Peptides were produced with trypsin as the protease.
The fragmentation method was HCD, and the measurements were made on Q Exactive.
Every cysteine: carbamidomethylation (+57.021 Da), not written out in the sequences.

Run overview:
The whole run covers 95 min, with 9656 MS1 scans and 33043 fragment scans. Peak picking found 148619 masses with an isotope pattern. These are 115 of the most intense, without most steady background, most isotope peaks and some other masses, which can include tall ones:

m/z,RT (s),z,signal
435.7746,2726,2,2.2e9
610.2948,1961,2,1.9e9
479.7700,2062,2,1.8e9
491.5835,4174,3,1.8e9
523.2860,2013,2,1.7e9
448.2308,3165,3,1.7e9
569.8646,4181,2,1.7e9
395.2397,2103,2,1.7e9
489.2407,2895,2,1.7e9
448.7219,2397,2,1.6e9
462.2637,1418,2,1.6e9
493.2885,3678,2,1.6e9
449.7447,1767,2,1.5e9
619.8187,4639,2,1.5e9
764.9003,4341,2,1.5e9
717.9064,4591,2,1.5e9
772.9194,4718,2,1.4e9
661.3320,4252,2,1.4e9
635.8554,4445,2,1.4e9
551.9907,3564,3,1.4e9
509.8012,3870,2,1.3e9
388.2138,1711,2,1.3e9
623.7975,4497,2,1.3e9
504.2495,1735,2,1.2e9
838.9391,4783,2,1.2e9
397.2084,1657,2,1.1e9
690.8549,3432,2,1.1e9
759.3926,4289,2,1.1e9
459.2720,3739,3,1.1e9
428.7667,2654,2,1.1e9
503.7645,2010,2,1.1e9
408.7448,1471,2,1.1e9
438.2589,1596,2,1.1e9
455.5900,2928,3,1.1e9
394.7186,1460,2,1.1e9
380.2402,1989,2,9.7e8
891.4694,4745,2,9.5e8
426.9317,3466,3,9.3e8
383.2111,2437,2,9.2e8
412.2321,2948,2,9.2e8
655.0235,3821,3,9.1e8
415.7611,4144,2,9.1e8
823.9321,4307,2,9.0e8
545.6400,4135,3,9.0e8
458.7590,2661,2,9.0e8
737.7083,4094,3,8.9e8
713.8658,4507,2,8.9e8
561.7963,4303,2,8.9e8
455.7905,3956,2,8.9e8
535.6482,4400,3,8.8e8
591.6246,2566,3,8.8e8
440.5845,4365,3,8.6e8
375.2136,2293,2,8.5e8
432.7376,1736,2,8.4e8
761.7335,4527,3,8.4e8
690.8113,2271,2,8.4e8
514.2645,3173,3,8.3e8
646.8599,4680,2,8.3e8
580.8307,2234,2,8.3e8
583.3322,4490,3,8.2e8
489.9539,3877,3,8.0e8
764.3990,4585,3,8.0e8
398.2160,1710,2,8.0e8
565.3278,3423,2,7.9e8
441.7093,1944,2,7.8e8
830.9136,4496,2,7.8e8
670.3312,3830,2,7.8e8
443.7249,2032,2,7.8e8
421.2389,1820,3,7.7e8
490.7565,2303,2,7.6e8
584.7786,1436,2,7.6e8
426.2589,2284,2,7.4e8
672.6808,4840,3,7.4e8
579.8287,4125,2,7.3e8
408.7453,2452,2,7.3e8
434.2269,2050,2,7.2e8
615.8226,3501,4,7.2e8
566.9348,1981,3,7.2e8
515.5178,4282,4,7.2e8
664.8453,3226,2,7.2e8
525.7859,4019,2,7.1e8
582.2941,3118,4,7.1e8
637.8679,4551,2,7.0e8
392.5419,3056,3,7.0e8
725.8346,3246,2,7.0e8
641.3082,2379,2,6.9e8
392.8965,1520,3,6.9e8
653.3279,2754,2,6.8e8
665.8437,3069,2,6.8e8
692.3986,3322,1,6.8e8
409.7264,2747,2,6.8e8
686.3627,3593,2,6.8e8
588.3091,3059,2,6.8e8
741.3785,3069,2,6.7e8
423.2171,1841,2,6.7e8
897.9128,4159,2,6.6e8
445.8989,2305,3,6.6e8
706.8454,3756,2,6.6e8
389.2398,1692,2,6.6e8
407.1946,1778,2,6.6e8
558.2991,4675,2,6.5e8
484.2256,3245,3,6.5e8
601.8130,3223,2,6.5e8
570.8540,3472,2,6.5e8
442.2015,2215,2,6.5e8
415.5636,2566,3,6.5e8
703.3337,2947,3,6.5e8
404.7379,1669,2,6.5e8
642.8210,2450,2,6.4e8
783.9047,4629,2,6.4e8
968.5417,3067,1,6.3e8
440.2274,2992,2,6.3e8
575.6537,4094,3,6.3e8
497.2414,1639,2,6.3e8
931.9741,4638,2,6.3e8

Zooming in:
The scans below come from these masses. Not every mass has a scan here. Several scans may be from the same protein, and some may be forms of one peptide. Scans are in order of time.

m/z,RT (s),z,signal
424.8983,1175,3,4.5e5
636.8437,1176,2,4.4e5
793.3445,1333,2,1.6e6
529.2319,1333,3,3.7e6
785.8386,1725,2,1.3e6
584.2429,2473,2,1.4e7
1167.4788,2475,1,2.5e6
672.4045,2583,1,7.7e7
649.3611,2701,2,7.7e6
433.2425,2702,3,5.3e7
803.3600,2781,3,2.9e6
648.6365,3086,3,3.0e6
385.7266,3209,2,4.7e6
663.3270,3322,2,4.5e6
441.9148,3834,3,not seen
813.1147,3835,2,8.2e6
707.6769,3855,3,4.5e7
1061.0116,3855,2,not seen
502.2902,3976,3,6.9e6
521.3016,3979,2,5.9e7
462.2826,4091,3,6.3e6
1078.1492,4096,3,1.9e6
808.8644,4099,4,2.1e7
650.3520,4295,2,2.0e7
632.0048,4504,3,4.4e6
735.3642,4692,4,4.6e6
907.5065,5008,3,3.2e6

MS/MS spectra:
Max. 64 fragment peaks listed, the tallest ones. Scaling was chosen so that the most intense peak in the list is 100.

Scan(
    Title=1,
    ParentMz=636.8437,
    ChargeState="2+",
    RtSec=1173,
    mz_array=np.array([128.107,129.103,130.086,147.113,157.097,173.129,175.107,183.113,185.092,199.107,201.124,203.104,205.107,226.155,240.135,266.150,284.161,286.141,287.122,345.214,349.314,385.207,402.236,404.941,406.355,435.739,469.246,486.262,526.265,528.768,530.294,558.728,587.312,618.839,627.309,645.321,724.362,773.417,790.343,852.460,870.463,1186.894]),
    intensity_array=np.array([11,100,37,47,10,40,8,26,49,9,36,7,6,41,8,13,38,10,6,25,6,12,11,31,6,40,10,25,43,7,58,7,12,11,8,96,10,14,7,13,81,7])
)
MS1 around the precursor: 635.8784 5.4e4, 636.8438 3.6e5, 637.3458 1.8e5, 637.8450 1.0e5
Identified fragments:
  129.103 y1-H2O
  645.321 y7
  870.463 y9
  530.294 y6
  185.092 int TT-H2O
  147.113 y1
  526.265 int PKN[Deamidated]GAG
  226.155 int PK
  173.129 a2
  435.739 y9(2+)
  284.161 b3-H2O
  130.086 y1-NH3
  201.124 b2
  183.113 b2-H2O
  345.214 y3
  486.262 y10(2+)
  773.417 y8
  852.460 y9-H2O
  587.312 y12(2+)
  385.207 b4-H2O
  402.236 y4
  199.107 int TP
  175.107 int TT-CO
  627.309 y7-H2O
  203.104 int TT
Top hit: VTTTPKN[Deamidated]GAGPTK [very strong, 99%]

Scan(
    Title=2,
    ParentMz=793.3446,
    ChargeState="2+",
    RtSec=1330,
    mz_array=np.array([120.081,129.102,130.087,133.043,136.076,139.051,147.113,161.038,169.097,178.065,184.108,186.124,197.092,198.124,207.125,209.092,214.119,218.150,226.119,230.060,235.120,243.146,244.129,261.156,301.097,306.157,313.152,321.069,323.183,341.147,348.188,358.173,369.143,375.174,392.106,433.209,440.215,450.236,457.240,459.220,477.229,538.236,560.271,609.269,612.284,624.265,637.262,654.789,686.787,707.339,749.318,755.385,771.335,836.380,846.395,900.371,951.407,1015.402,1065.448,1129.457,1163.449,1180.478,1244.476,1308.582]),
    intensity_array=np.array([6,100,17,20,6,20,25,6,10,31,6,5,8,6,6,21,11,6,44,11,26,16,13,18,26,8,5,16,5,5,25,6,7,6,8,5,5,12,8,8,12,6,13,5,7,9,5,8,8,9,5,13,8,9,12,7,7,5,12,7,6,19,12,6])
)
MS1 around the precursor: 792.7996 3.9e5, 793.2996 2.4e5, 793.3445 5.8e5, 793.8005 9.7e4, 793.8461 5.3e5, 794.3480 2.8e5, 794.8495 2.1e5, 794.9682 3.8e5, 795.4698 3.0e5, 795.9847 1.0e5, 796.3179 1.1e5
Identified fragments:
  129.102 y1-H2O
  348.188 y3
  147.113 y1
  1180.478 y10-CH4SO
  261.156 y2
  130.087 y1-NH3
  243.146 y2-H2O
  244.129 y2-NH3
  560.271 y5-CH4SO
  477.229 y4
  1065.448 y9-CH4SO
  1244.476 y10
  214.119 b2
  707.339 y6-CH4SO
  624.265 y5
  836.380 y7-CH4SO
  197.092 b2-NH3
  459.220 y4-H2O
  457.240 b4
  654.789 y11-CH4SO(2+)
  686.787 y11(2+)
  771.335 y6
  1129.457 y9
  951.407 y8-CH4SO
  900.371 y7
  358.173 int NKD
  120.081 F immonium
  440.215 b4-NH3
  186.124 a2
  1015.402 y8
Top hit: VNKDNDEFM[Oxidation]ESNK [very strong, 99%]

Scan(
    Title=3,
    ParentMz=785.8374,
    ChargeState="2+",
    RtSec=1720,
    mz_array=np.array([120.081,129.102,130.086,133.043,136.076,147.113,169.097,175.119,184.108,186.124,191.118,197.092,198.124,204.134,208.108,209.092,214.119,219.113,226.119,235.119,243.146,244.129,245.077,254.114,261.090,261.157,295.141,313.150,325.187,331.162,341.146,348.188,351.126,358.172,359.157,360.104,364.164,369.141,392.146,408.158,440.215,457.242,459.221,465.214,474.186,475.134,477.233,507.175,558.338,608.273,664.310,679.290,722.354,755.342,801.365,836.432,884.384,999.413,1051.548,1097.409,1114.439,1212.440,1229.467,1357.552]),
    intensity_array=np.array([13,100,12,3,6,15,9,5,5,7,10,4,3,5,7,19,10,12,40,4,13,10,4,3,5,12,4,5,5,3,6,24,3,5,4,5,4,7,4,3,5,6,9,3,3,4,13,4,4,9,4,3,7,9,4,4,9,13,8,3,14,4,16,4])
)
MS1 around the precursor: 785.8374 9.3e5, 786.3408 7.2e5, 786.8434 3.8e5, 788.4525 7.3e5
Compared with scan 2, this peptide measures about 15.01 Da lighter. The peaks in common include that scan's b2, b4, y1, y2, y3 and y4. Shifted by that mass, divided by the ion's charge: scan 2's y9 to 1114.439, y10 to 1229.467, y11(2+) to 679.290.
Identified fragments:
  129.102 y1-H2O
  348.188 y3
  1229.467 y10
  147.113 y1
  1114.439 y9
  999.413 y8
  243.146 y2-H2O
  120.081 F immonium
  477.233 y4
  130.086 y1-NH3
  261.157 y2
  214.119 b2
  244.129 y2-NH3
  608.273 y5
  755.342 y6
  459.221 y4-H2O
  884.384 y7
  186.124 a2
  457.242 b4
  358.172 int NKD
  440.215 b4-NH3
  360.104 int N[Deamidated]DE
  325.187 b3-NH3
  507.175 int N[Deamidated]DEF
  197.092 b2-NH3
  475.134 int DN[Deamidated]DE
  359.157 int KDN[Deamidated]
  392.146 int DEF
  1212.440 y10-NH3
  1357.552 y11
  408.158 int EFM
  474.186 int KDN[Deamidated]D
  679.290 y11(2+)
  331.162 y3-NH3
  1097.409 y9-NH3
Top hit: VNKDN[Deamidated]DEFMESNK [very strong, 99%]

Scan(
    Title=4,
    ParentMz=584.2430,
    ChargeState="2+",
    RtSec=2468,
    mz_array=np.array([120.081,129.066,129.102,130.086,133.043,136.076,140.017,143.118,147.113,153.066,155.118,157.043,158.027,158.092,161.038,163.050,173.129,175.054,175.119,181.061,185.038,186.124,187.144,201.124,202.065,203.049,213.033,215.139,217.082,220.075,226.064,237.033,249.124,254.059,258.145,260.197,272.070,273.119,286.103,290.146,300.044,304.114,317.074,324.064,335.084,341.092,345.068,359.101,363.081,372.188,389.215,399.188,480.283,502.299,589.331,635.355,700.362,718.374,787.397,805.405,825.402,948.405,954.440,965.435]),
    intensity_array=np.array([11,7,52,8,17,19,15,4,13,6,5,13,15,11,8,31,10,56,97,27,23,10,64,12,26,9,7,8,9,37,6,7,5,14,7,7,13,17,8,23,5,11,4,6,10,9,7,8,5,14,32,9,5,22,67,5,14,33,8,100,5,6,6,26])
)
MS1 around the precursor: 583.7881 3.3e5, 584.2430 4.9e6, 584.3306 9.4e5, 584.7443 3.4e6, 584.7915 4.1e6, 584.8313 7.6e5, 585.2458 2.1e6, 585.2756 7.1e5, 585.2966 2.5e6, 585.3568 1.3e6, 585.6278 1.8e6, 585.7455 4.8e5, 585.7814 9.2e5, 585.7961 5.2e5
Identified fragments:
  805.405 y7
  175.119 y1
  589.331 y5
  175.054 a1
  718.374 y6
  389.215 y3
  965.435 y8
  290.146 y2
  502.299 y4
  273.119 y2-NH3
  133.043 C(cam) immonium
  700.362 y6-H2O
  372.188 y3-NH3
  201.124 int SL
  158.092 y1-NH3
  304.114 int SES
  173.129 int SL-CO
  335.084 a2
  203.049 b1
  217.082 int SE
  286.103 int SES-H2O
  787.397 y7-H2O
  345.068 b2-H2O
  948.405 y8-NH3
  363.081 b2
Top hit: [Acetyl]-CCSESLVDR [strong, 90%]

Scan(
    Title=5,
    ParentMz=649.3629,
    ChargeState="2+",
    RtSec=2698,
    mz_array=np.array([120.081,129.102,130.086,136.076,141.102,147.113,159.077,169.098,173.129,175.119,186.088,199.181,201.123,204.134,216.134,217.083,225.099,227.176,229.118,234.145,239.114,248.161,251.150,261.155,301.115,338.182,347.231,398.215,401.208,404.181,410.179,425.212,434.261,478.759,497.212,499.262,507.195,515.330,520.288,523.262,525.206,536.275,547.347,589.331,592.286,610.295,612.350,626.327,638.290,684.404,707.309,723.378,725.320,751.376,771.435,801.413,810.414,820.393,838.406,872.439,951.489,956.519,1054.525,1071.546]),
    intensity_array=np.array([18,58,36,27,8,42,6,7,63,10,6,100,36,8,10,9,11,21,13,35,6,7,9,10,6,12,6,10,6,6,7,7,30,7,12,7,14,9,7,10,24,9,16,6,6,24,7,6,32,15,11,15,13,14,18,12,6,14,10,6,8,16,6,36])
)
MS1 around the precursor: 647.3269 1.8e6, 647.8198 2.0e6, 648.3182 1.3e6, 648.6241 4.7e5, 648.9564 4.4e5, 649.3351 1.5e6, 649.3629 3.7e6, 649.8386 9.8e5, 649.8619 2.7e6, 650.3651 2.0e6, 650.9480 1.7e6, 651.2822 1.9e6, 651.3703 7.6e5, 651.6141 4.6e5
Identified fragments:
  199.181 a2
  173.129 int IS-CO
  129.102 y1-H2O
  147.113 y1
  130.086 y1-NH3
  1071.546 y10
  201.123 int IS
  234.145 y2
  434.261 y4
  227.176 b2
  771.435 y7
  956.519 y9
  547.347 y5
  723.378 a7
  684.404 y6
  751.376 b7
  229.118 int LD
  338.182 int SHI
  225.099 int SH
  216.134 y2-H2O
  536.275 y10(2+)
  251.150 int HI
  951.489 b9
  425.212 int SHIS
  478.759 y9(2+)
  410.179 int GQSH
  347.231 y3
  186.088 int GQ
  301.115 int DGQ
  1054.525 y10-NH3
Top hit: LLDGQSHISLSK [very strong, 99%]

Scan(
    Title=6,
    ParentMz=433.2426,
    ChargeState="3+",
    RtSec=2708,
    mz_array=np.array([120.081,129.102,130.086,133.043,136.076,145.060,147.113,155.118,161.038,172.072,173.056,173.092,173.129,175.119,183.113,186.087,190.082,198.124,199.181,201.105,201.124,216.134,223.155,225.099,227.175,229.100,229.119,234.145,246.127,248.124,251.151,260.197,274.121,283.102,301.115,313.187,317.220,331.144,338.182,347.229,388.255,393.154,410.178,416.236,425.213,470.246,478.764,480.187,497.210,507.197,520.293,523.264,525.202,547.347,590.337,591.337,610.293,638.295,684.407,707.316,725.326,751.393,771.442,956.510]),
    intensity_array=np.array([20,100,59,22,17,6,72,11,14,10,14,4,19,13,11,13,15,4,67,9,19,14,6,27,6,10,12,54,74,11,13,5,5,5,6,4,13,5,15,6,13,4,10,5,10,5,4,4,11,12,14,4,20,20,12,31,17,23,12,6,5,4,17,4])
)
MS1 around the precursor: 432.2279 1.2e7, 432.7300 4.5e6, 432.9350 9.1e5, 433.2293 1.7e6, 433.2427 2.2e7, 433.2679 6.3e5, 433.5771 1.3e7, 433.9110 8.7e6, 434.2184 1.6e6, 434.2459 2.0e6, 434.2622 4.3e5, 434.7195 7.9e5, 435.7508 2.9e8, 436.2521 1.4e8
Same neutral mass as scan 5, in a different charge state and at about the same time. Shared peaks include scan 5's y1, y2, y3, y5, y6, y7, y9 and y9(2+).
Identified fragments:
  129.102 y1-H2O
  147.113 y1
  199.181 a2
  130.086 y1-NH3
  234.145 y2
  547.347 y5
  771.442 y7
  338.182 int SHI
  216.134 y2-H2O
  684.407 y6
  425.213 int SHIS
  410.178 int GQSH
  301.115 int DGQ
  227.175 b2
  347.229 y3
  470.246 y9-NH3(2+)
  478.764 y9(2+)
  956.510 y9
Top hit: LLDGQSHISLSK [very strong, 99%]

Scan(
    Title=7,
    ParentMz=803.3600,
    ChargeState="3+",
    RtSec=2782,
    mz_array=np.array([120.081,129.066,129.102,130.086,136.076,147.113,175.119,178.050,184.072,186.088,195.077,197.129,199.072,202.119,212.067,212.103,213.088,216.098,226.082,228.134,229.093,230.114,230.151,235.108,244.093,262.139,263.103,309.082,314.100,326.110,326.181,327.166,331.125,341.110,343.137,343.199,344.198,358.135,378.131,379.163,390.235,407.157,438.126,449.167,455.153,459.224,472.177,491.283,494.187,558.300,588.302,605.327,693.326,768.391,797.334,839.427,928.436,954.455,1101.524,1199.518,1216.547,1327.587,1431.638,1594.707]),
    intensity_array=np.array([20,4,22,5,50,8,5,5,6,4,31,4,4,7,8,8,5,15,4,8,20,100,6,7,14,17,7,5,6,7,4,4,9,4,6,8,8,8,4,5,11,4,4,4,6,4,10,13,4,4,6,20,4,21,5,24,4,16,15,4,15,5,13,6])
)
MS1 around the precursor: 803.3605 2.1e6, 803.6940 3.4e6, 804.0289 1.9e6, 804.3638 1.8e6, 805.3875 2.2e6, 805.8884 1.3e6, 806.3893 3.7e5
Identified fragments:
  230.114 b2
  136.076 Y immonium
  839.427 y7
  129.102 y1-H2O
  768.391 y6
  229.093 int NN
  605.327 y5
  120.081 F immonium
  262.139 y2
  954.455 y8
  216.098 int SQ
  1101.524 y9
  1216.547 y10
  244.093 int NE
  491.283 y4
  1431.638 y12
  390.235 y3
  472.177 int NNNE
  331.125 int SQD
  147.113 y1
  212.103 b2-H2O
  358.135 int NNE
  228.134 int IN
  343.199 b3
  202.119 a2
  235.108 int AY
  263.103 int DF
  1594.707 y13
  588.302 y5-NH3
  230.151 int TK
  343.137 int NNN
  130.086 y1-NH3
  1327.587 y11-NH3
  379.163 int YSQ
  213.088 b2-NH3
  459.224 int NTKD
  378.131 int DFD
  1199.518 y10-NH3
  226.082 int NE-H2O
  494.187 int NEYS
  407.157 int NEY
  449.167 int DFDA
Top hit: TQINNNEYSQDFDAYNTKDK [very strong, 99%]

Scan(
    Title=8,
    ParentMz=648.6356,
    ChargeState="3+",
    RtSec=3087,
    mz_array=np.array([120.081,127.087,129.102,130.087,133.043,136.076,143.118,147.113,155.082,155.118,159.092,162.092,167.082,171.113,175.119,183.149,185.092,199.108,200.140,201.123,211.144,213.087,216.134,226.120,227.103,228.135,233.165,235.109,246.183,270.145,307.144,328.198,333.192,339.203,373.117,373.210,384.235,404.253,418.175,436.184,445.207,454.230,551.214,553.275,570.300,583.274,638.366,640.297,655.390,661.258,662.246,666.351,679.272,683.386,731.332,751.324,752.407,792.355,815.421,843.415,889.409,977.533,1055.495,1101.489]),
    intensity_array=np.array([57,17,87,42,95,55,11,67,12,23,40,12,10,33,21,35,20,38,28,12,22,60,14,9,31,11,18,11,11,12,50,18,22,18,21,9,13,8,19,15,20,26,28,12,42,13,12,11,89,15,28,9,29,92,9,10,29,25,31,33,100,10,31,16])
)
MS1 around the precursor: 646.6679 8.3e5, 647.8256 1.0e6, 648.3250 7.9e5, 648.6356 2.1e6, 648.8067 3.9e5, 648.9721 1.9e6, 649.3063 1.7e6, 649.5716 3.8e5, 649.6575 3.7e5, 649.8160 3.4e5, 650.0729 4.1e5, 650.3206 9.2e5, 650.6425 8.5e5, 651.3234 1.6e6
Identified fragments:
  889.409 y7
  133.043 C(cam) immonium
  683.386 b6
  655.390 a6
  129.102 y1-H2O
  147.113 y1
  213.087 int PD
  307.144 y2
  130.087 y1-NH3
  570.300 b5
  183.149 int PL-CO
  843.415 b7
  171.113 int GI
  1055.495 b9
  815.421 a7
  679.272 y5
  551.214 y4
  662.246 y5-NH3
  200.140 a2
  454.230 int DPLQ
  792.355 y6
  211.144 int PL
  333.192 b6-H2O(2+)
  373.117 int CPD
  445.207 y7(2+)
  185.092 int PD-CO
  418.175 y3-H2O
  339.203 int PLQ
  1101.489 y9
  436.184 y3
  661.258 y5-H2O
  583.274 int PLQDE
  384.235 b3
  553.275 b5-NH3
  228.135 b2
  143.118 int GI-CO
  666.351 b6-NH3
Top hit: NLREGICPDPLQDECK [very strong, 99%]

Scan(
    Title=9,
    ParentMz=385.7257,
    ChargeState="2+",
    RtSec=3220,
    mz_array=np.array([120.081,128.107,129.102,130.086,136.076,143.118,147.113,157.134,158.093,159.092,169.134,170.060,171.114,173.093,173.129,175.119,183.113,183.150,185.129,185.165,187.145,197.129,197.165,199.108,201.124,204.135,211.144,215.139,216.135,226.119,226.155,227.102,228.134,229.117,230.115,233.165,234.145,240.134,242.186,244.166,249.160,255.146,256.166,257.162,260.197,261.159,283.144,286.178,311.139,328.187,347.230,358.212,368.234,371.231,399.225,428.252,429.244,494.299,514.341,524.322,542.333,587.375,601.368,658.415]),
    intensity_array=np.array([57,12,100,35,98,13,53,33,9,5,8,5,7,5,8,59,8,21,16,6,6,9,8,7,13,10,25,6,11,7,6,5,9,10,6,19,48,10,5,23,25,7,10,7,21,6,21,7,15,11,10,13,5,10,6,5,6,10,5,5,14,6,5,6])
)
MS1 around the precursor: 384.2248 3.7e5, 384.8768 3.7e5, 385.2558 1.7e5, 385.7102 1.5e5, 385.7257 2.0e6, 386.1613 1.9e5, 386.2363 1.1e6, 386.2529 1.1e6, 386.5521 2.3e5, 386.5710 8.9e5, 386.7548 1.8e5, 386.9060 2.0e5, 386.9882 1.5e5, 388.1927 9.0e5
Identified fragments:
  129.102 y1-H2O
  147.113 y1
  130.086 y1-NH3
  244.166 y2
  542.333 y5
  201.124 a2
  371.231 a4
  229.117 b2
  226.155 y2-H2O
  399.225 b4
Top hit: EVGIQPK [strong, 90%]

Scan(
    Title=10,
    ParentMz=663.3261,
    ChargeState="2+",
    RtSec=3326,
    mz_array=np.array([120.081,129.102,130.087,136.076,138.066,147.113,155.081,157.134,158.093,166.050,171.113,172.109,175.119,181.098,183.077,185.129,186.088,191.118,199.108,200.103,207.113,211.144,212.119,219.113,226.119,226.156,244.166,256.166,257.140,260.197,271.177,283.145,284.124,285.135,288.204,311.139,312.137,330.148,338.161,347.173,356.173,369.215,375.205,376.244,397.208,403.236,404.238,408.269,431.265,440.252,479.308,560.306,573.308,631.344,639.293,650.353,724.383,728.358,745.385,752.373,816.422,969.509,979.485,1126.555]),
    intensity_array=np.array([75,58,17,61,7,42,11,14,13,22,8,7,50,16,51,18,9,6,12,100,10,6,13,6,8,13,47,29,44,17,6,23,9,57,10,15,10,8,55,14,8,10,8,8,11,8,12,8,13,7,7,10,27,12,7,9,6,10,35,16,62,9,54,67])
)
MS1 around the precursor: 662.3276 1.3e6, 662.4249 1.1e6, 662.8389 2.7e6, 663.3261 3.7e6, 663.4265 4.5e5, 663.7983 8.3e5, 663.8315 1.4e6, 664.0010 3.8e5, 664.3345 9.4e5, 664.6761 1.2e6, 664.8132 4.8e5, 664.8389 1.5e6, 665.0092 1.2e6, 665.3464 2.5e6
Identified fragments:
  200.103 b2
  120.081 F immonium
  1126.555 y9
  816.422 y7
  136.076 Y immonium
  979.485 y8
  183.077 b2-NH3
  175.119 y1
  745.385 y6
  283.145 int FY-CO
  311.139 int FY
  347.173 b3
  158.093 y1-NH3
  431.265 y3
  631.344 y5
  288.204 y2
  728.358 y6-NH3
  560.306 y4
  186.088 int AN
  330.148 b3-NH3
  172.109 a2
  271.177 y2-NH3
Top hit: AQFYANAEE[Methyl]LR [strong, 85%]; alternatively AQFYANAE[Methyl]ELR [very weak, 5%]
The fragments leave the site open.

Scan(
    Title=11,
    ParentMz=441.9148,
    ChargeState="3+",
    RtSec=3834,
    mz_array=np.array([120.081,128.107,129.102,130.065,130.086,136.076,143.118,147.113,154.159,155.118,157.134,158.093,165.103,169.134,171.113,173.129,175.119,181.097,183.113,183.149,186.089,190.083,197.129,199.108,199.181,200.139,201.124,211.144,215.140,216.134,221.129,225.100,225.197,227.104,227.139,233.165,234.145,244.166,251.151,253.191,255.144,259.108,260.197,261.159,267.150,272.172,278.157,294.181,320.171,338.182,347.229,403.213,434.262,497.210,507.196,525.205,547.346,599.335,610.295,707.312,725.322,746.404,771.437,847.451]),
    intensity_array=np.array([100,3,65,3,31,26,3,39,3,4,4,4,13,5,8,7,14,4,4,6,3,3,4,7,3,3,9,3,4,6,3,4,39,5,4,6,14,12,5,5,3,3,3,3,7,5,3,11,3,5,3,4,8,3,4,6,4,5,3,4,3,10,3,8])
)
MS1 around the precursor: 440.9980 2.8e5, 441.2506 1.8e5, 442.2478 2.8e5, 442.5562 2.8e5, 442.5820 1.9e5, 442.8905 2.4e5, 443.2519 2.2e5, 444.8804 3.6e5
Relative to scan 5, the neutral mass is about 26.01 Da heavier. Shared peaks include scan 5's y1, y2, y3, y4, y5 and y7. Moved by the same mass: scan 5's b2 to 253.191.
Identified fragments:
  129.102 y1-H2O
  147.113 y1
  225.197 a2
  130.086 y1-NH3
  234.145 y2
  434.262 y4
  216.134 y2-H2O
  253.191 b2
  338.182 int SHI
  547.346 y5
  347.229 y3
  771.437 y7
  320.171 int SHI-H2O
Top hit: [Delta:H(2)C(2)]-LLDGQSHISLSK [strong, 90%]

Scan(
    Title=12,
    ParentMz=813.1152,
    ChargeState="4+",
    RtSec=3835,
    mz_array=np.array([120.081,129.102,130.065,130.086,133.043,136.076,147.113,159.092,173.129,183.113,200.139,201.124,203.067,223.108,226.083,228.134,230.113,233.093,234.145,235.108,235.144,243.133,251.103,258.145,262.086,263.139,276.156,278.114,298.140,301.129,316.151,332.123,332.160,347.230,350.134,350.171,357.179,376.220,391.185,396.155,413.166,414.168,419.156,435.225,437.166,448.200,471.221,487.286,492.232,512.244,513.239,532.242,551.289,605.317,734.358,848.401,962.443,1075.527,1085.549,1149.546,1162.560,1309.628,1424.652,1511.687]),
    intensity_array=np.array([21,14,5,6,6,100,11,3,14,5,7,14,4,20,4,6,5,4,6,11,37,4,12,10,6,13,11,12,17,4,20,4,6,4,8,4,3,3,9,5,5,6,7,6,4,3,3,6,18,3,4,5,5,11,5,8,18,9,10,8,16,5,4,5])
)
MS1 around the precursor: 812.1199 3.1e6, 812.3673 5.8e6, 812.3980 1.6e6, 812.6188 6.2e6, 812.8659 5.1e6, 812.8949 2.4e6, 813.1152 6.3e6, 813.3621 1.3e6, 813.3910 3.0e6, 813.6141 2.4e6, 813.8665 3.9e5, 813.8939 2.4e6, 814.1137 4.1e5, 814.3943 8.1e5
Identified fragments:
  136.076 Y immonium
  235.144 a2
  120.081 F immonium
  129.102 y1-H2O
  263.139 b2
  147.113 y1
  1085.549 y10-CH4SO
  1149.546 y10
  130.086 y1-NH3
  414.168 int YSY
  234.145 y2
  133.043 C(cam) immonium
  487.286 y5-CH4SO
  332.160 b3-H2O
  396.155 int YSY-H2O
  551.289 y5
  350.171 b3
  513.239 b4
  347.230 y3
  448.200 int FYH
  357.179 int NLE
Top hit: VYSYYNLEETCTQFYHPEKEDGM[Oxidation]LSK picked at isotope +2 [strong, 90%]

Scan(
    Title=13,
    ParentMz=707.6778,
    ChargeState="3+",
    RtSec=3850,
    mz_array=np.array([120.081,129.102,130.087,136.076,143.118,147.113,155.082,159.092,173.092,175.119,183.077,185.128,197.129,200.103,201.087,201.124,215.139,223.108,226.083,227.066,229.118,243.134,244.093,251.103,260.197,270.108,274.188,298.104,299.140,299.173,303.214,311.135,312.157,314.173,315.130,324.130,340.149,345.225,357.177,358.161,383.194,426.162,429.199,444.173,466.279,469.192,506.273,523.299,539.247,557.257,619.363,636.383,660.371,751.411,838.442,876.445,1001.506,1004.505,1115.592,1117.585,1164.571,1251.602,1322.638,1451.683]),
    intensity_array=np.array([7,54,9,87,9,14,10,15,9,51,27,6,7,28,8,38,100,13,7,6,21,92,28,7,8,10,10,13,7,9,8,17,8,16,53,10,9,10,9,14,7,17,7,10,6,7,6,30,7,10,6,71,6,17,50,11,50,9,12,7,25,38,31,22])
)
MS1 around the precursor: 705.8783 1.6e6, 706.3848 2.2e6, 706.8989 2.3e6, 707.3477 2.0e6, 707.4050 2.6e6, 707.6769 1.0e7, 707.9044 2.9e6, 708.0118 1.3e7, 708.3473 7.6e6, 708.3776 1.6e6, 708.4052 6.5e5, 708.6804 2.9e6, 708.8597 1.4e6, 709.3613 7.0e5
Identified fragments:
  215.139 a2
  243.134 b2
  136.076 Y immonium
  636.383 y5
  315.130 int AQD
  175.119 y1
  1001.506 y8
  838.442 y7
  1251.602 y10
  201.124 int DI-CO
  1322.638 y11
  523.299 y4
  200.103 int AQ
  244.093 int QD
  183.077 int EA-H2O
  1164.571 y9
  1451.683 y12
  229.118 int DI
  751.411 y6
  314.173 b3
  358.161 int DIE
  223.108 int SY-CO
  557.257 b5
  444.173 int EAQD
  173.092 int EA-CO
  340.149 int DIE-H2O
  357.177 int QDI
  303.214 y2
  201.087 int EA
  429.199 int DIEA
  251.103 int SY
  539.247 b5-H2O
  506.273 y4-NH3
  619.363 y5-NH3
  466.279 y3
Top hit: IEAQDIEASYYSDLGYKR [very strong, 99%]

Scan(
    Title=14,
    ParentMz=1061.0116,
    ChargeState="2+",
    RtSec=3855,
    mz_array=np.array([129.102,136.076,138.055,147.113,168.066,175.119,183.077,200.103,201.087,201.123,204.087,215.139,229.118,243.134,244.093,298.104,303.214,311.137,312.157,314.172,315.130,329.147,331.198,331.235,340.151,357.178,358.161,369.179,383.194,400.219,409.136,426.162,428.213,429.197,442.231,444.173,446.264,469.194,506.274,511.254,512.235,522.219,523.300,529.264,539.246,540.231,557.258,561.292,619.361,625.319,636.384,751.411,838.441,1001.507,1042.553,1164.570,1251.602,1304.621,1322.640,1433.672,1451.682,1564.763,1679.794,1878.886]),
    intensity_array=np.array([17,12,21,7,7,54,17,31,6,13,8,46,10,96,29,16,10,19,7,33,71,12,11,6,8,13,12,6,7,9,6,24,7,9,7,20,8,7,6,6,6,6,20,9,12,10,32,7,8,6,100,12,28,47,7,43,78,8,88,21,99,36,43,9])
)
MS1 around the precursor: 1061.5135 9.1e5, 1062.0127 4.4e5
Same neutral mass as scan 13, in a different charge state and at about the same time. The peaks in common include that scan's y5, y6, y7, y8, y9, y10, y11 and y12.
Identified fragments:
  636.384 y5
  1451.682 y12
  243.134 b2
  1322.640 y11
  1251.602 y10
  315.130 int AQD
  175.119 y1
  1001.507 y8
  215.139 a2
  1164.570 y9
  1679.794 y14
  1564.763 y13
  314.172 b3
  557.258 b5
  200.103 int AQ
  244.093 int QD
  838.441 y7
  1433.672 y12-H2O
  444.173 int EAQD
  523.300 y4
  311.137 int EAQ-H2O
  183.077 int EA-H2O
  201.123 int DI-CO
  357.178 int QDI
  329.147 int EAQ
  539.246 b5-H2O
  358.161 int DIE
  136.076 Y immonium
  751.411 y6
  229.118 int DI
  303.214 y2
  540.231 b5-NH3
  1878.886 y16
  429.197 int DIEA
  529.264 a5
  1304.621 y11-H2O
  340.151 int DIE-H2O
  619.361 y5-NH3
  428.213 int AQDI
  442.231 b4
  201.087 int EA
  506.274 y4-NH3
Top hit: IEAQDIEASYYSDLGYKR [very strong, 99%]

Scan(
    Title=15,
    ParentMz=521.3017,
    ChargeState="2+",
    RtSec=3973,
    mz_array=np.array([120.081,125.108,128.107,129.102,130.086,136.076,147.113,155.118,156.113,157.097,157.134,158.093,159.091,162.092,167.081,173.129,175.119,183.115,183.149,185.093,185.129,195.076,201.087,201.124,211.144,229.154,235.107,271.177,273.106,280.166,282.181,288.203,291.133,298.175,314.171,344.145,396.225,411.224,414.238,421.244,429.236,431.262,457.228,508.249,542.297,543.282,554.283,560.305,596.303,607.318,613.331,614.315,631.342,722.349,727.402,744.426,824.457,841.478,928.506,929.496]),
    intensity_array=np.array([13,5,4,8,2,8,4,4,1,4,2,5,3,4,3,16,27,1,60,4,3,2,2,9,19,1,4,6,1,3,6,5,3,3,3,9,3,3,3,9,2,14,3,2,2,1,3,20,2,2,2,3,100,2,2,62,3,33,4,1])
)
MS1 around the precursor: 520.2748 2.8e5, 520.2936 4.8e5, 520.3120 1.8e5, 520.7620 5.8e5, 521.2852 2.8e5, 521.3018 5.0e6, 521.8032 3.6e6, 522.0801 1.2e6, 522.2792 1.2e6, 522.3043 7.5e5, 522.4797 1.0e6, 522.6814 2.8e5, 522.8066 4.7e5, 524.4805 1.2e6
Identified fragments:
  631.342 y5
  744.426 y6
  183.149 int PL-CO
  841.478 y7
  175.119 y1
  560.305 y4
  211.144 int PL
  173.129 a2
  431.262 y3
  421.244 y7(2+)
  201.124 b2
  344.145 int AEE[Methyl]
  271.177 y2-NH3
  282.181 int PLA
  158.093 y1-NH3
  288.203 y2
  928.506 y8
  185.093 int SP
  157.097 int SP-CO
  614.315 y5-NH3
  185.129 int LA
  414.238 y3-NH3
  280.166 b3-H2O
  824.457 y7-NH3
  457.228 int LAEE[Methyl]
  167.081 int SP-H2O
  411.224 int PLAE
  554.283 int PLAEE[Methyl]
  314.171 int LAE
  298.175 b3
  201.087 int AE
  157.134 int LA-CO
  613.331 y5-H2O
  542.297 y4-H2O
  727.402 y6-NH3
  543.282 y4-NH3
  183.115 b2-H2O
Top hit: LSPLAEE[Methyl]LR [strong, 90%]

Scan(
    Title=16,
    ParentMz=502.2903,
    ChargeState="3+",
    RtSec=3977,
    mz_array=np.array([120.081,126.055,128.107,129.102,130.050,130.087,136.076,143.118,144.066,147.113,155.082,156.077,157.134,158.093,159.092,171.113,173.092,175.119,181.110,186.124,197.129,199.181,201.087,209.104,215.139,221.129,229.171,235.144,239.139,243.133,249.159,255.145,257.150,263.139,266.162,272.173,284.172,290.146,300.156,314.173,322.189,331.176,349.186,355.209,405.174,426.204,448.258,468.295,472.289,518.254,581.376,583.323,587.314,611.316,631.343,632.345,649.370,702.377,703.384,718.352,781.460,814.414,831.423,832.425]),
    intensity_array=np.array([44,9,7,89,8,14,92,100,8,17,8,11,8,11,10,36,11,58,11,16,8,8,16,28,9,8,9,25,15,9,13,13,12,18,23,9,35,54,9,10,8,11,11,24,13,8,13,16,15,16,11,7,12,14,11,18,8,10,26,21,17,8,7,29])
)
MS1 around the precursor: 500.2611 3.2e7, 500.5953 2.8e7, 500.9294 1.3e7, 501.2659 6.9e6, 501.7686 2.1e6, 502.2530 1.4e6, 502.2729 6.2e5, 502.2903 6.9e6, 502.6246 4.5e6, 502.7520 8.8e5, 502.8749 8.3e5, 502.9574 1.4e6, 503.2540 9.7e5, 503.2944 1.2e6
Identified fragments:
  136.076 Y immonium
  129.102 y1-H2O
  284.172 y2
  355.209 y3
  266.162 y2-H2O
  781.460 y7
  147.113 y1
  468.295 y4
  186.124 b2
  130.087 y1-NH3
  611.316 b5
  448.258 b4
  581.376 y5
  331.176 b3-H2O
  349.186 b3
  314.173 int IAE
  426.204 int YVY
  322.189 int LAH
  583.323 a5
Top hit: GKYVYIAELLAHK [very strong, 99%]

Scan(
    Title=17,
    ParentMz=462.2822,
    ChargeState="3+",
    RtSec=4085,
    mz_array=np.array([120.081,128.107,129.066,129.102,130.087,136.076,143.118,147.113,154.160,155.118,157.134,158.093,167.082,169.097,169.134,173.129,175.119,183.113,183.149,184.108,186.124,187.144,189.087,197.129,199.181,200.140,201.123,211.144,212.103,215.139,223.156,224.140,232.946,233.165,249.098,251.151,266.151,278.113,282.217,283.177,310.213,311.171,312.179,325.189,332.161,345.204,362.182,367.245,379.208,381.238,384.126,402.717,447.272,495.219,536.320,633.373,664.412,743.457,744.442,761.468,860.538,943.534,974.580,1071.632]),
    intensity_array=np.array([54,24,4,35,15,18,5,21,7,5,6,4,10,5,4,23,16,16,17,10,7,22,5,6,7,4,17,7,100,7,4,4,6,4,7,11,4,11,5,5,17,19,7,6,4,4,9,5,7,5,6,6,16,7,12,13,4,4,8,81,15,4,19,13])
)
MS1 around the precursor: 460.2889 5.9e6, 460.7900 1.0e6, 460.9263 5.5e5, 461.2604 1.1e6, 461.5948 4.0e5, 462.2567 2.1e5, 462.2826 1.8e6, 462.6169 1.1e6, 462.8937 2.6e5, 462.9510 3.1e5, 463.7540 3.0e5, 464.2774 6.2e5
Identified fragments:
  761.468 y6
  120.081 F immonium
  129.102 y1-H2O
  173.129 a2
  147.113 y1
  974.580 y8
  311.171 int PNV
  310.213 int VPI
  201.123 b2
  183.113 b2-H2O
  860.538 y7
  130.087 y1-NH3
  1071.632 y9
  536.320 y9(2+)
  744.442 y6-NH3
  325.189 int IPN
  381.238 y6(2+)
  367.245 int PIR
  664.412 y5
  743.457 y6-H2O
Top hit: VTIPNVPIRFTK [very strong, 99%]

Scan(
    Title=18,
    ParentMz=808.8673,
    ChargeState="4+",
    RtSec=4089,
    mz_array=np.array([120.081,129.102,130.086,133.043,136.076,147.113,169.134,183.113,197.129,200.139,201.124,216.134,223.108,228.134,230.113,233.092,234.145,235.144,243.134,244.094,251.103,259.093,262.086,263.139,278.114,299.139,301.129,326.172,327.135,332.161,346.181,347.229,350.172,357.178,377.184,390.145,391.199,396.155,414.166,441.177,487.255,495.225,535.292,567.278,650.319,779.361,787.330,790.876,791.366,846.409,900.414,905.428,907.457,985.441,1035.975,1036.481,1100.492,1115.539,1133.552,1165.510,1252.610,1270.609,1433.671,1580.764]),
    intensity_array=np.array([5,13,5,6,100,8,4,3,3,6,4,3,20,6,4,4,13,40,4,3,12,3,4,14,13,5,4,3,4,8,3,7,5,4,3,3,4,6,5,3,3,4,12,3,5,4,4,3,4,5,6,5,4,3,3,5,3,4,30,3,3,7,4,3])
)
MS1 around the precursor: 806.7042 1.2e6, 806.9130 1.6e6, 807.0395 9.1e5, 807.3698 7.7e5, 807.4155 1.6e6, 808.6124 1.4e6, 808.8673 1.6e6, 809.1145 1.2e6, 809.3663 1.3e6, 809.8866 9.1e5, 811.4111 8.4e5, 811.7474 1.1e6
Identified fragments:
  136.076 Y immonium
  235.144 a2
  1133.552 y10
  223.108 int YS-CO
  263.139 b2
  278.114 int YN
  234.145 y2
  129.102 y1-H2O
  535.292 y5
  251.103 int YS
  147.113 y1
  332.161 b3-H2O
  347.229 y3
  1270.609 y11
  200.139 int NL-CO
  133.043 C(cam) immonium
  396.155 int YSY-H2O
  228.134 int NL
  350.172 b3
  1036.481 y17(2+) iso1
  414.166 int YSY
  299.139 int YY-CO
  905.428 y15(2+)
  120.081 F immonium
  650.319 y6
  130.086 y1-NH3
  262.086 int TC
  243.134 int LE
  907.457 y8
  233.092 int YS-H2O
  230.113 int TQ
  495.225 b4-H2O
  391.199 int YNL
  327.135 int YY
  357.178 int NLE
  1433.671 y12
  201.124 int LS
  301.129 int YH
  779.361 y7
  1115.539 y10-H2O
  1100.492 y18(2+)
  985.441 y16(2+)
  567.278 y10(2+)
  441.177 int YYN
  1035.975 y17(2+)
  790.876 y13(2+)
  390.145 int CTQ
  183.113 int LS-H2O
  259.093 int EE
  377.184 int TQF
  1252.610 y11-H2O
  216.134 y2-H2O
Top hit: VYSYYNLEETCTQFYHPEKEDGMLSK picked at isotope +1 [very strong, 98%]

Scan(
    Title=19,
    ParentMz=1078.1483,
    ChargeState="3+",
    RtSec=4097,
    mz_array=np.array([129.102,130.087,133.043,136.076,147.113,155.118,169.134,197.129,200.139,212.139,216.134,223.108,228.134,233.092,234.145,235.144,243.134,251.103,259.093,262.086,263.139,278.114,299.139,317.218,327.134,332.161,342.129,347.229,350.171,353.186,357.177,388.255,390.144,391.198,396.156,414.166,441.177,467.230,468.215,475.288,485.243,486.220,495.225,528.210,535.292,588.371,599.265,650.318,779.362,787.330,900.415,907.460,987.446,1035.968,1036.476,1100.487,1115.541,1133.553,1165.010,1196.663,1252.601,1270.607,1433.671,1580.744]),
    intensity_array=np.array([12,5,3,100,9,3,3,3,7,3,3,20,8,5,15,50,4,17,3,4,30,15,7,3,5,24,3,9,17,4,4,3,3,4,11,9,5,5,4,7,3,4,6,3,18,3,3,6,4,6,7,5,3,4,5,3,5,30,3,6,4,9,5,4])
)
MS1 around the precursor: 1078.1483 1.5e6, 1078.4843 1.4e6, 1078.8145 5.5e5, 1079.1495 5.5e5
Identified fragments:
  136.076 Y immonium
  235.144 a2
  263.139 b2
  1133.553 y10
  332.161 b3-H2O
  223.108 int YS-CO
  535.292 y5
  251.103 int YS
  350.171 b3
  278.114 int YN
  234.145 y2
  129.102 y1-H2O
  396.156 int YSY-H2O
  147.113 y1
  414.166 int YSY
  1270.607 y11
  347.229 y3
  228.134 int NL
  299.139 int YY-CO
  200.139 int NL-CO
  650.318 y6
  495.225 b4-H2O
  327.134 int YY
  907.460 y8
  130.087 y1-NH3
  1036.476 y17(2+) iso1
  1115.541 y10-H2O
  1433.671 y12
  233.092 int YS-H2O
  441.177 int YYN
  779.362 y7
  391.198 int YNL
  357.177 int NLE
  486.220 int NLEE
  262.086 int TC
  1252.601 y11-H2O
  1580.744 y13
  243.134 int LE
  1035.968 y17(2+)
  216.134 y2-H2O
  1100.487 y18(2+)
  1165.010 y19(2+)
  528.210 int SYYN
  390.144 int CTQ
  599.265 int PEKED
  133.043 C(cam) immonium
  259.093 int EE
Top hit: VYSYYNLEETCTQFYHPEKEDGMLSK picked at isotope +1 [strong, 90%]; alternatively VYSYYN[Deamidated]LEETCTQFYHPEKEDGMLSK [very weak, 5%]
A deamidated peptide is hard to tell from a heavier isotope of the unmodified one.

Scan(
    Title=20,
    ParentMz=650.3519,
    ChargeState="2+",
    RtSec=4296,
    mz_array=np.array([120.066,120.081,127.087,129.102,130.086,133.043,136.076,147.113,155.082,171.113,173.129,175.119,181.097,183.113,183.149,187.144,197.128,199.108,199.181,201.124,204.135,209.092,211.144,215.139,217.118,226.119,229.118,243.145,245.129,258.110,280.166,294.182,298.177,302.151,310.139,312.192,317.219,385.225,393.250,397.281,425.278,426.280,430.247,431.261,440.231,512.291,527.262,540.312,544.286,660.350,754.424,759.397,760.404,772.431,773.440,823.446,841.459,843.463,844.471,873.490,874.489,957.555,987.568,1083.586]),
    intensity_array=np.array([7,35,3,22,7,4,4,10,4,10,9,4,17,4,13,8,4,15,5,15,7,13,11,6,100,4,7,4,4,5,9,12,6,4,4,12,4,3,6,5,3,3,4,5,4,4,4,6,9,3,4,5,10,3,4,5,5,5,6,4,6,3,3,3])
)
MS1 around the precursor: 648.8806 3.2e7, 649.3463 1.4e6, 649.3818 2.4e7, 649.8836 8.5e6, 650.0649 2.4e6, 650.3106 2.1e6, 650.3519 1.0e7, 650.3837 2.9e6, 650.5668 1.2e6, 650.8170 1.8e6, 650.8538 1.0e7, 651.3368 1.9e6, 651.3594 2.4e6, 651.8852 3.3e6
Identified fragments:
  217.118 y2
  120.081 F immonium
  199.108 y2-H2O
  544.286 b5
  280.166 int PLS-H2O
  120.066 y1
  298.177 int PLS
  823.446 b8-H2O
  841.459 b8
  226.119 b2-NH3
  302.151 int GPF
  527.262 b5-NH3
  754.424 b7
  430.247 int KGPF
  243.145 b2
  1083.586 b10
Top hit: NKGPFPLSIEPT [very strong, 99%]

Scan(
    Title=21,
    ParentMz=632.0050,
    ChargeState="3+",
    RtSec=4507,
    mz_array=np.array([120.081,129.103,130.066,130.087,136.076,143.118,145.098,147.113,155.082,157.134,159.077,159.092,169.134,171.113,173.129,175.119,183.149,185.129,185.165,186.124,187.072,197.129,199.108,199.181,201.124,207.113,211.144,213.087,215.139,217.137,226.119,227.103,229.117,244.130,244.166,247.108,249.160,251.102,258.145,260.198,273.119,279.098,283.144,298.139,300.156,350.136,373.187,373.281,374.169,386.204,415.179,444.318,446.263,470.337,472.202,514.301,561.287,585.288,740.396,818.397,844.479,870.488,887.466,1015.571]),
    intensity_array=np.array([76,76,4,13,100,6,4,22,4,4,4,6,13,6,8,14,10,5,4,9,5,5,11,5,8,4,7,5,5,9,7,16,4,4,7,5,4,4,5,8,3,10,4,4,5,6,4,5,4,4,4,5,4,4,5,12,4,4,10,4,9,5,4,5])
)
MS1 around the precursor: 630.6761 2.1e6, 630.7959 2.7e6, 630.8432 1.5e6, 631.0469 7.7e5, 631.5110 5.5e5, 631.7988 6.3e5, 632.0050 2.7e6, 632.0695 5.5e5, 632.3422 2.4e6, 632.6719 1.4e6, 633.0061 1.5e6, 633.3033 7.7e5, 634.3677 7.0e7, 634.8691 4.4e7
Identified fragments:
  136.076 Y immonium
  120.081 F immonium
  129.103 y1-H2O
  147.113 y1
  227.103 int PE
  130.087 y1-NH3
  514.301 b5
  199.108 b2-NH3
  740.396 b7
  183.149 int IP-CO
  844.479 y8
  201.124 int DI-CO
  260.198 y2
  211.144 int IP
  143.118 int GI-CO
  171.113 int GI
  444.318 y4
  185.129 int IA
  300.156 int DIA
  373.281 y3
  157.134 int IA-CO
  887.466 b8
  374.169 int PEF
  386.204 int SQGI
  229.117 int DI
  273.119 int SQG
Top hit: KSQGIPEFYGDDIALLK [very strong, 99%]

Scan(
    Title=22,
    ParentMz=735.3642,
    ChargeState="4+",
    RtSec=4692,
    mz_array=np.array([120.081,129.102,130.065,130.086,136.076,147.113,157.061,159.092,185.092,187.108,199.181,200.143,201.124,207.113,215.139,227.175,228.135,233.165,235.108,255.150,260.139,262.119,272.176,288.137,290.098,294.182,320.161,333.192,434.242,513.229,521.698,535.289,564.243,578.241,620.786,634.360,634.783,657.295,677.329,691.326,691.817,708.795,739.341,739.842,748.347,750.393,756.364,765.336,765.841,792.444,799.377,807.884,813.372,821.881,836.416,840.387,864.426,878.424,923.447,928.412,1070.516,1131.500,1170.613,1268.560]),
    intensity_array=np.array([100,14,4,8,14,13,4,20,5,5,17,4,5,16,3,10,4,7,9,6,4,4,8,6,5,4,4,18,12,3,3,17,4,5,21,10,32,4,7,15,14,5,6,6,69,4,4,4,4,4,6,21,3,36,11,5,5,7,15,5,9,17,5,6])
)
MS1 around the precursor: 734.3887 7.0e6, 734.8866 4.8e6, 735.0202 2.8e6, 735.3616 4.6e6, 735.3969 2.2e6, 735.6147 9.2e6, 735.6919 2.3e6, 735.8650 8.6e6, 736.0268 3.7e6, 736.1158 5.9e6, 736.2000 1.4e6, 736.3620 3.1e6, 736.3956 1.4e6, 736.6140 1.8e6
Identified fragments:
  120.081 F immonium
  748.347 b12(2+)
  821.881 b13(2+)
  634.783 b10(2+)
  159.092 W immonium
  333.192 y2
  199.181 a2
  535.289 y4
  1131.500 b9
  207.113 int FS-CO
  923.447 y8
  691.326 b11(2+)
  129.102 y1-H2O
  147.113 y1
  434.242 y3
  836.416 y7
  634.360 y5
  227.175 b2
  235.108 int FS
  1070.516 y9
  130.086 y1-NH3
  878.424 b14(2+)
  1268.560 b10
  288.137 int TW
  739.842 b12-H2O(2+) iso1
  739.341 b12-H2O(2+)
  201.124 int VT
  290.098 int SSD
  228.135 int LN
  262.119 int NF
  260.139 int TW-CO
  813.372 b13-NH3(2+)
Top hit: ILEDMREEDHLNFILFSSDVTTWK [very strong, 99%]

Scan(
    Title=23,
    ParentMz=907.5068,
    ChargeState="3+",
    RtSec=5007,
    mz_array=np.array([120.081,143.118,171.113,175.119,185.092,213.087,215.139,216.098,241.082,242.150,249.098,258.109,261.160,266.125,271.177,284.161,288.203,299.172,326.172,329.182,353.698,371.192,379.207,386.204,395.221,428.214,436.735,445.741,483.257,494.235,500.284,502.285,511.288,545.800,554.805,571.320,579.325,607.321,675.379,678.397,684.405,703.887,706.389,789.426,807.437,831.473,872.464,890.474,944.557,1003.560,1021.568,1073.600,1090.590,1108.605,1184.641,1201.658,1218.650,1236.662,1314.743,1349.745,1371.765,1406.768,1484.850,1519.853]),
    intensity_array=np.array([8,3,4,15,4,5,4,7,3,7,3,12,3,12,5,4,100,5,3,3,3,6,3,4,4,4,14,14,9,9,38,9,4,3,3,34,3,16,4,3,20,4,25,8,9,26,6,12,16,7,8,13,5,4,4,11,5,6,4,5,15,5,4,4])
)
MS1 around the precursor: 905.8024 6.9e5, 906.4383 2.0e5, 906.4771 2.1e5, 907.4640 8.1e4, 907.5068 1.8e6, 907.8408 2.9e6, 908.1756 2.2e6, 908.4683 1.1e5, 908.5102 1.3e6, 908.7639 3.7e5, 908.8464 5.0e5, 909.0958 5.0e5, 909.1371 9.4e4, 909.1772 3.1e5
Identified fragments:
  288.203 y2
  500.284 y4
  571.320 y5
  831.473 y7
  706.389 b6
  684.405 y6
  607.321 b5
  944.557 y8
  1371.765 y12
  175.119 y1
  445.741 b8-H2O(2+)
  1073.600 y9
  890.474 b8-H2O
  258.109 int QE
  266.125 b2
  1201.658 y10
  502.285 b9-H2O(2+)
  807.437 b7
  494.235 b4
  483.257 y4-NH3
  1021.568 b9
  120.081 F immonium
  789.426 b7-H2O
  216.098 int SQ
  242.150 int QL
  1003.560 b9-H2O
  371.192 int LQE
  1236.662 b11
  213.087 int PD
  1218.650 b11-H2O
  299.172 int QLG
  1349.745 b12
  1406.768 b13
  1090.590 b10-H2O
  271.177 y2-NH3
  1184.641 y10-NH3
  1314.743 y11
  185.092 int PD-CO
  1108.605 b10
  395.221 b7-H2O(2+)
  386.204 y3-NH3
  428.214 int GLQE
  215.139 int TL
  511.288 b9(2+)
  1519.853 b14
  171.113 int LG
  703.887 b13(2+)
  675.379 b12(2+)
  1484.850 y13
  554.805 b10(2+)
  379.207 b3
  143.118 int LG-CO
  678.397 a6
  261.160 int LF
  579.325 a5
  329.182 int LSQ
  326.172 int PDL
  249.098 b2-NH3
  545.800 b10-H2O(2+)
  353.698 b6(2+)
Top hit: HQLDLVTTLSQLGLQELFLAPDLR [very strong, 99%]

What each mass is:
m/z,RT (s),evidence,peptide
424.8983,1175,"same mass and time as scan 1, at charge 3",VTTTPKN[Deamidated]GAGPTK
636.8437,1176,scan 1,VTTTPKN[Deamidated]GAGPTK
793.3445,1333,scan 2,VNKDNDEFM[Oxidation]ESNK
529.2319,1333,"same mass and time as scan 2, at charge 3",VNKDNDEFM[Oxidation]ESNK
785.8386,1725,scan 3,VNKDN[Deamidated]DEFMESNK
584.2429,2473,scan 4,[Acetyl]-CCSESLVDR
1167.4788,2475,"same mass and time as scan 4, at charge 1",[Acetyl]-CCSESLVDR
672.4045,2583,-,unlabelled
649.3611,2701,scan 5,LLDGQSHISLSK
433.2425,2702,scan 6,LLDGQSHISLSK
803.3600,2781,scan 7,TQINNNEYSQDFDAYNTKDK
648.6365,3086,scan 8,NLREGICPDPLQDECK
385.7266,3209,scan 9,EVGIQPK
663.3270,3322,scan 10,AQFYANAEE[Methyl]LR (site uncertain)
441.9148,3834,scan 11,[Delta:H(2)C(2)]-LLDGQSHISLSK
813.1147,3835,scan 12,VYSYYNLEETCTQFYHPEKEDGM[Oxidation]LSK picked at isotope +2
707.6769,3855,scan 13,IEAQDIEASYYSDLGYKR
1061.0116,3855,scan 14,IEAQDIEASYYSDLGYKR
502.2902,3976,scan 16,GKYVYIAELLAHK
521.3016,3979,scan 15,LSPLAEE[Methyl]LR
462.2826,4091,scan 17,VTIPNVPIRFTK
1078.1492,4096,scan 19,VYSYYNLEETCTQFYHPEKEDGMLSK picked at isotope +1
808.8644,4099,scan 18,VYSYYNLEETCTQFYHPEKEDGMLSK picked at isotope +1
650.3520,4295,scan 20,NKGPFPLSIEPT
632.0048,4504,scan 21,KSQGIPEFYGDDIALLK
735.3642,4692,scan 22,ILEDMREEDHLNFILFSSDVTTWK
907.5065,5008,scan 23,HQLDLVTTLSQLGLQELFLAPDLR